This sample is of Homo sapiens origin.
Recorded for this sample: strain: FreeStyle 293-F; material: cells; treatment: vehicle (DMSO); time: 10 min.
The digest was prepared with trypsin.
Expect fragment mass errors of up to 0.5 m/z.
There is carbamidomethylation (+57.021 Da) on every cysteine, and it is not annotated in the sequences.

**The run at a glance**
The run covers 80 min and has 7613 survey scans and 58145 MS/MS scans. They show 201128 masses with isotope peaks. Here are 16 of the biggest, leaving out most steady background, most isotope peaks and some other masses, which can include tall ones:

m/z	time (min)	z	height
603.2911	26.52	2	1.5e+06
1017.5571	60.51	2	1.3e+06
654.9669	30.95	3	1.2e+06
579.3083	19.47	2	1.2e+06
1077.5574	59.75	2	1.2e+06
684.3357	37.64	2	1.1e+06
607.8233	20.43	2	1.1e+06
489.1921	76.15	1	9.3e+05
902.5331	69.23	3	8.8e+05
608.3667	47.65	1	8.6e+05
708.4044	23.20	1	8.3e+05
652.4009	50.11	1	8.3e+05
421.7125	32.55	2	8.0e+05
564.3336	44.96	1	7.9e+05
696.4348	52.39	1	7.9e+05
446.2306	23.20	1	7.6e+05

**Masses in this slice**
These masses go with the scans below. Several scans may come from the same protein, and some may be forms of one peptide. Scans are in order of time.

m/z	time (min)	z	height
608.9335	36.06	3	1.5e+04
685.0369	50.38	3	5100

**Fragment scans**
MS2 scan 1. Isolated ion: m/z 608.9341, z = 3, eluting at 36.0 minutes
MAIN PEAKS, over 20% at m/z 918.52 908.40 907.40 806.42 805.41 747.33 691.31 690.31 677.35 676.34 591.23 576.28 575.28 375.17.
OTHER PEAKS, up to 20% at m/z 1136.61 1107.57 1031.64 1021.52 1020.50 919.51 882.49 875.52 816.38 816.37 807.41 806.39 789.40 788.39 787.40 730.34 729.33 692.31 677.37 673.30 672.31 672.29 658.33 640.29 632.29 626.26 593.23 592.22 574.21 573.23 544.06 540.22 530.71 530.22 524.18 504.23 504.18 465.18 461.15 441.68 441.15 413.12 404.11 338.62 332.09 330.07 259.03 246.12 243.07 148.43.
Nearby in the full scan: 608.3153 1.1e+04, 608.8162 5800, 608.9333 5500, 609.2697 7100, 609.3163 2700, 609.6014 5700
Labelled peaks: y8 = 690.31, y12 = 918.52, y15 2+ = 575.28, y9 = 747.33, y8 13C = 691.31, y6 = 576.28, y3 = 375.17, b6 = 504.23, y10-NH3 = 787.40, y9-H2O = 729.33, y12 13C = 919.51, b23-H2O 2+ = 816.37, b14 = 1020.50, y8-H2O = 672.29, y17 2+ = 632.29, y10-NH3 13C = 788.39, b7-NH3 = 544.06, b15-H2O 2+ = 530.22
Candidates: {"M(ox)ANGGGGGGGSSGGGGGGGGSSLR via the M+1 peak": "about even", "M(ox)AN(deam)GGGGGGGSSGGGGGGGGSSLR": "less likely"}
The extra dalton could be deamidation or an isotope peak.

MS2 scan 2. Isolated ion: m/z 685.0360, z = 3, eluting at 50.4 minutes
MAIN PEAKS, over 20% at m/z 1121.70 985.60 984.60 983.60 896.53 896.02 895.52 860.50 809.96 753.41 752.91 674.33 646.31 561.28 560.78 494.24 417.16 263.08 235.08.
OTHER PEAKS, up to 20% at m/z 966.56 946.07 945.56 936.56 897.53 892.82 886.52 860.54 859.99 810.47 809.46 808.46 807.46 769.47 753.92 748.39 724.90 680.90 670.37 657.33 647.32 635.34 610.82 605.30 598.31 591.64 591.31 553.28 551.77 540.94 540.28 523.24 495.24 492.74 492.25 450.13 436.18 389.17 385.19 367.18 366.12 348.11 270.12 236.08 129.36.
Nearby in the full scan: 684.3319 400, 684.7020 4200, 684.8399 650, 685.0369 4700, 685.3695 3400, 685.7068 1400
Labelled peaks: nothing assigned
Candidates: no reliable match

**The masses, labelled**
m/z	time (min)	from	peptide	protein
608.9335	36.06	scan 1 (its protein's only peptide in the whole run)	M(ox)ANGGGGGGGSSGGGGGGGGSSLR via the M+1 peak (uncertain)	KCNMA1 (rests on one peptide)
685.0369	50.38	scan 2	unassigned	-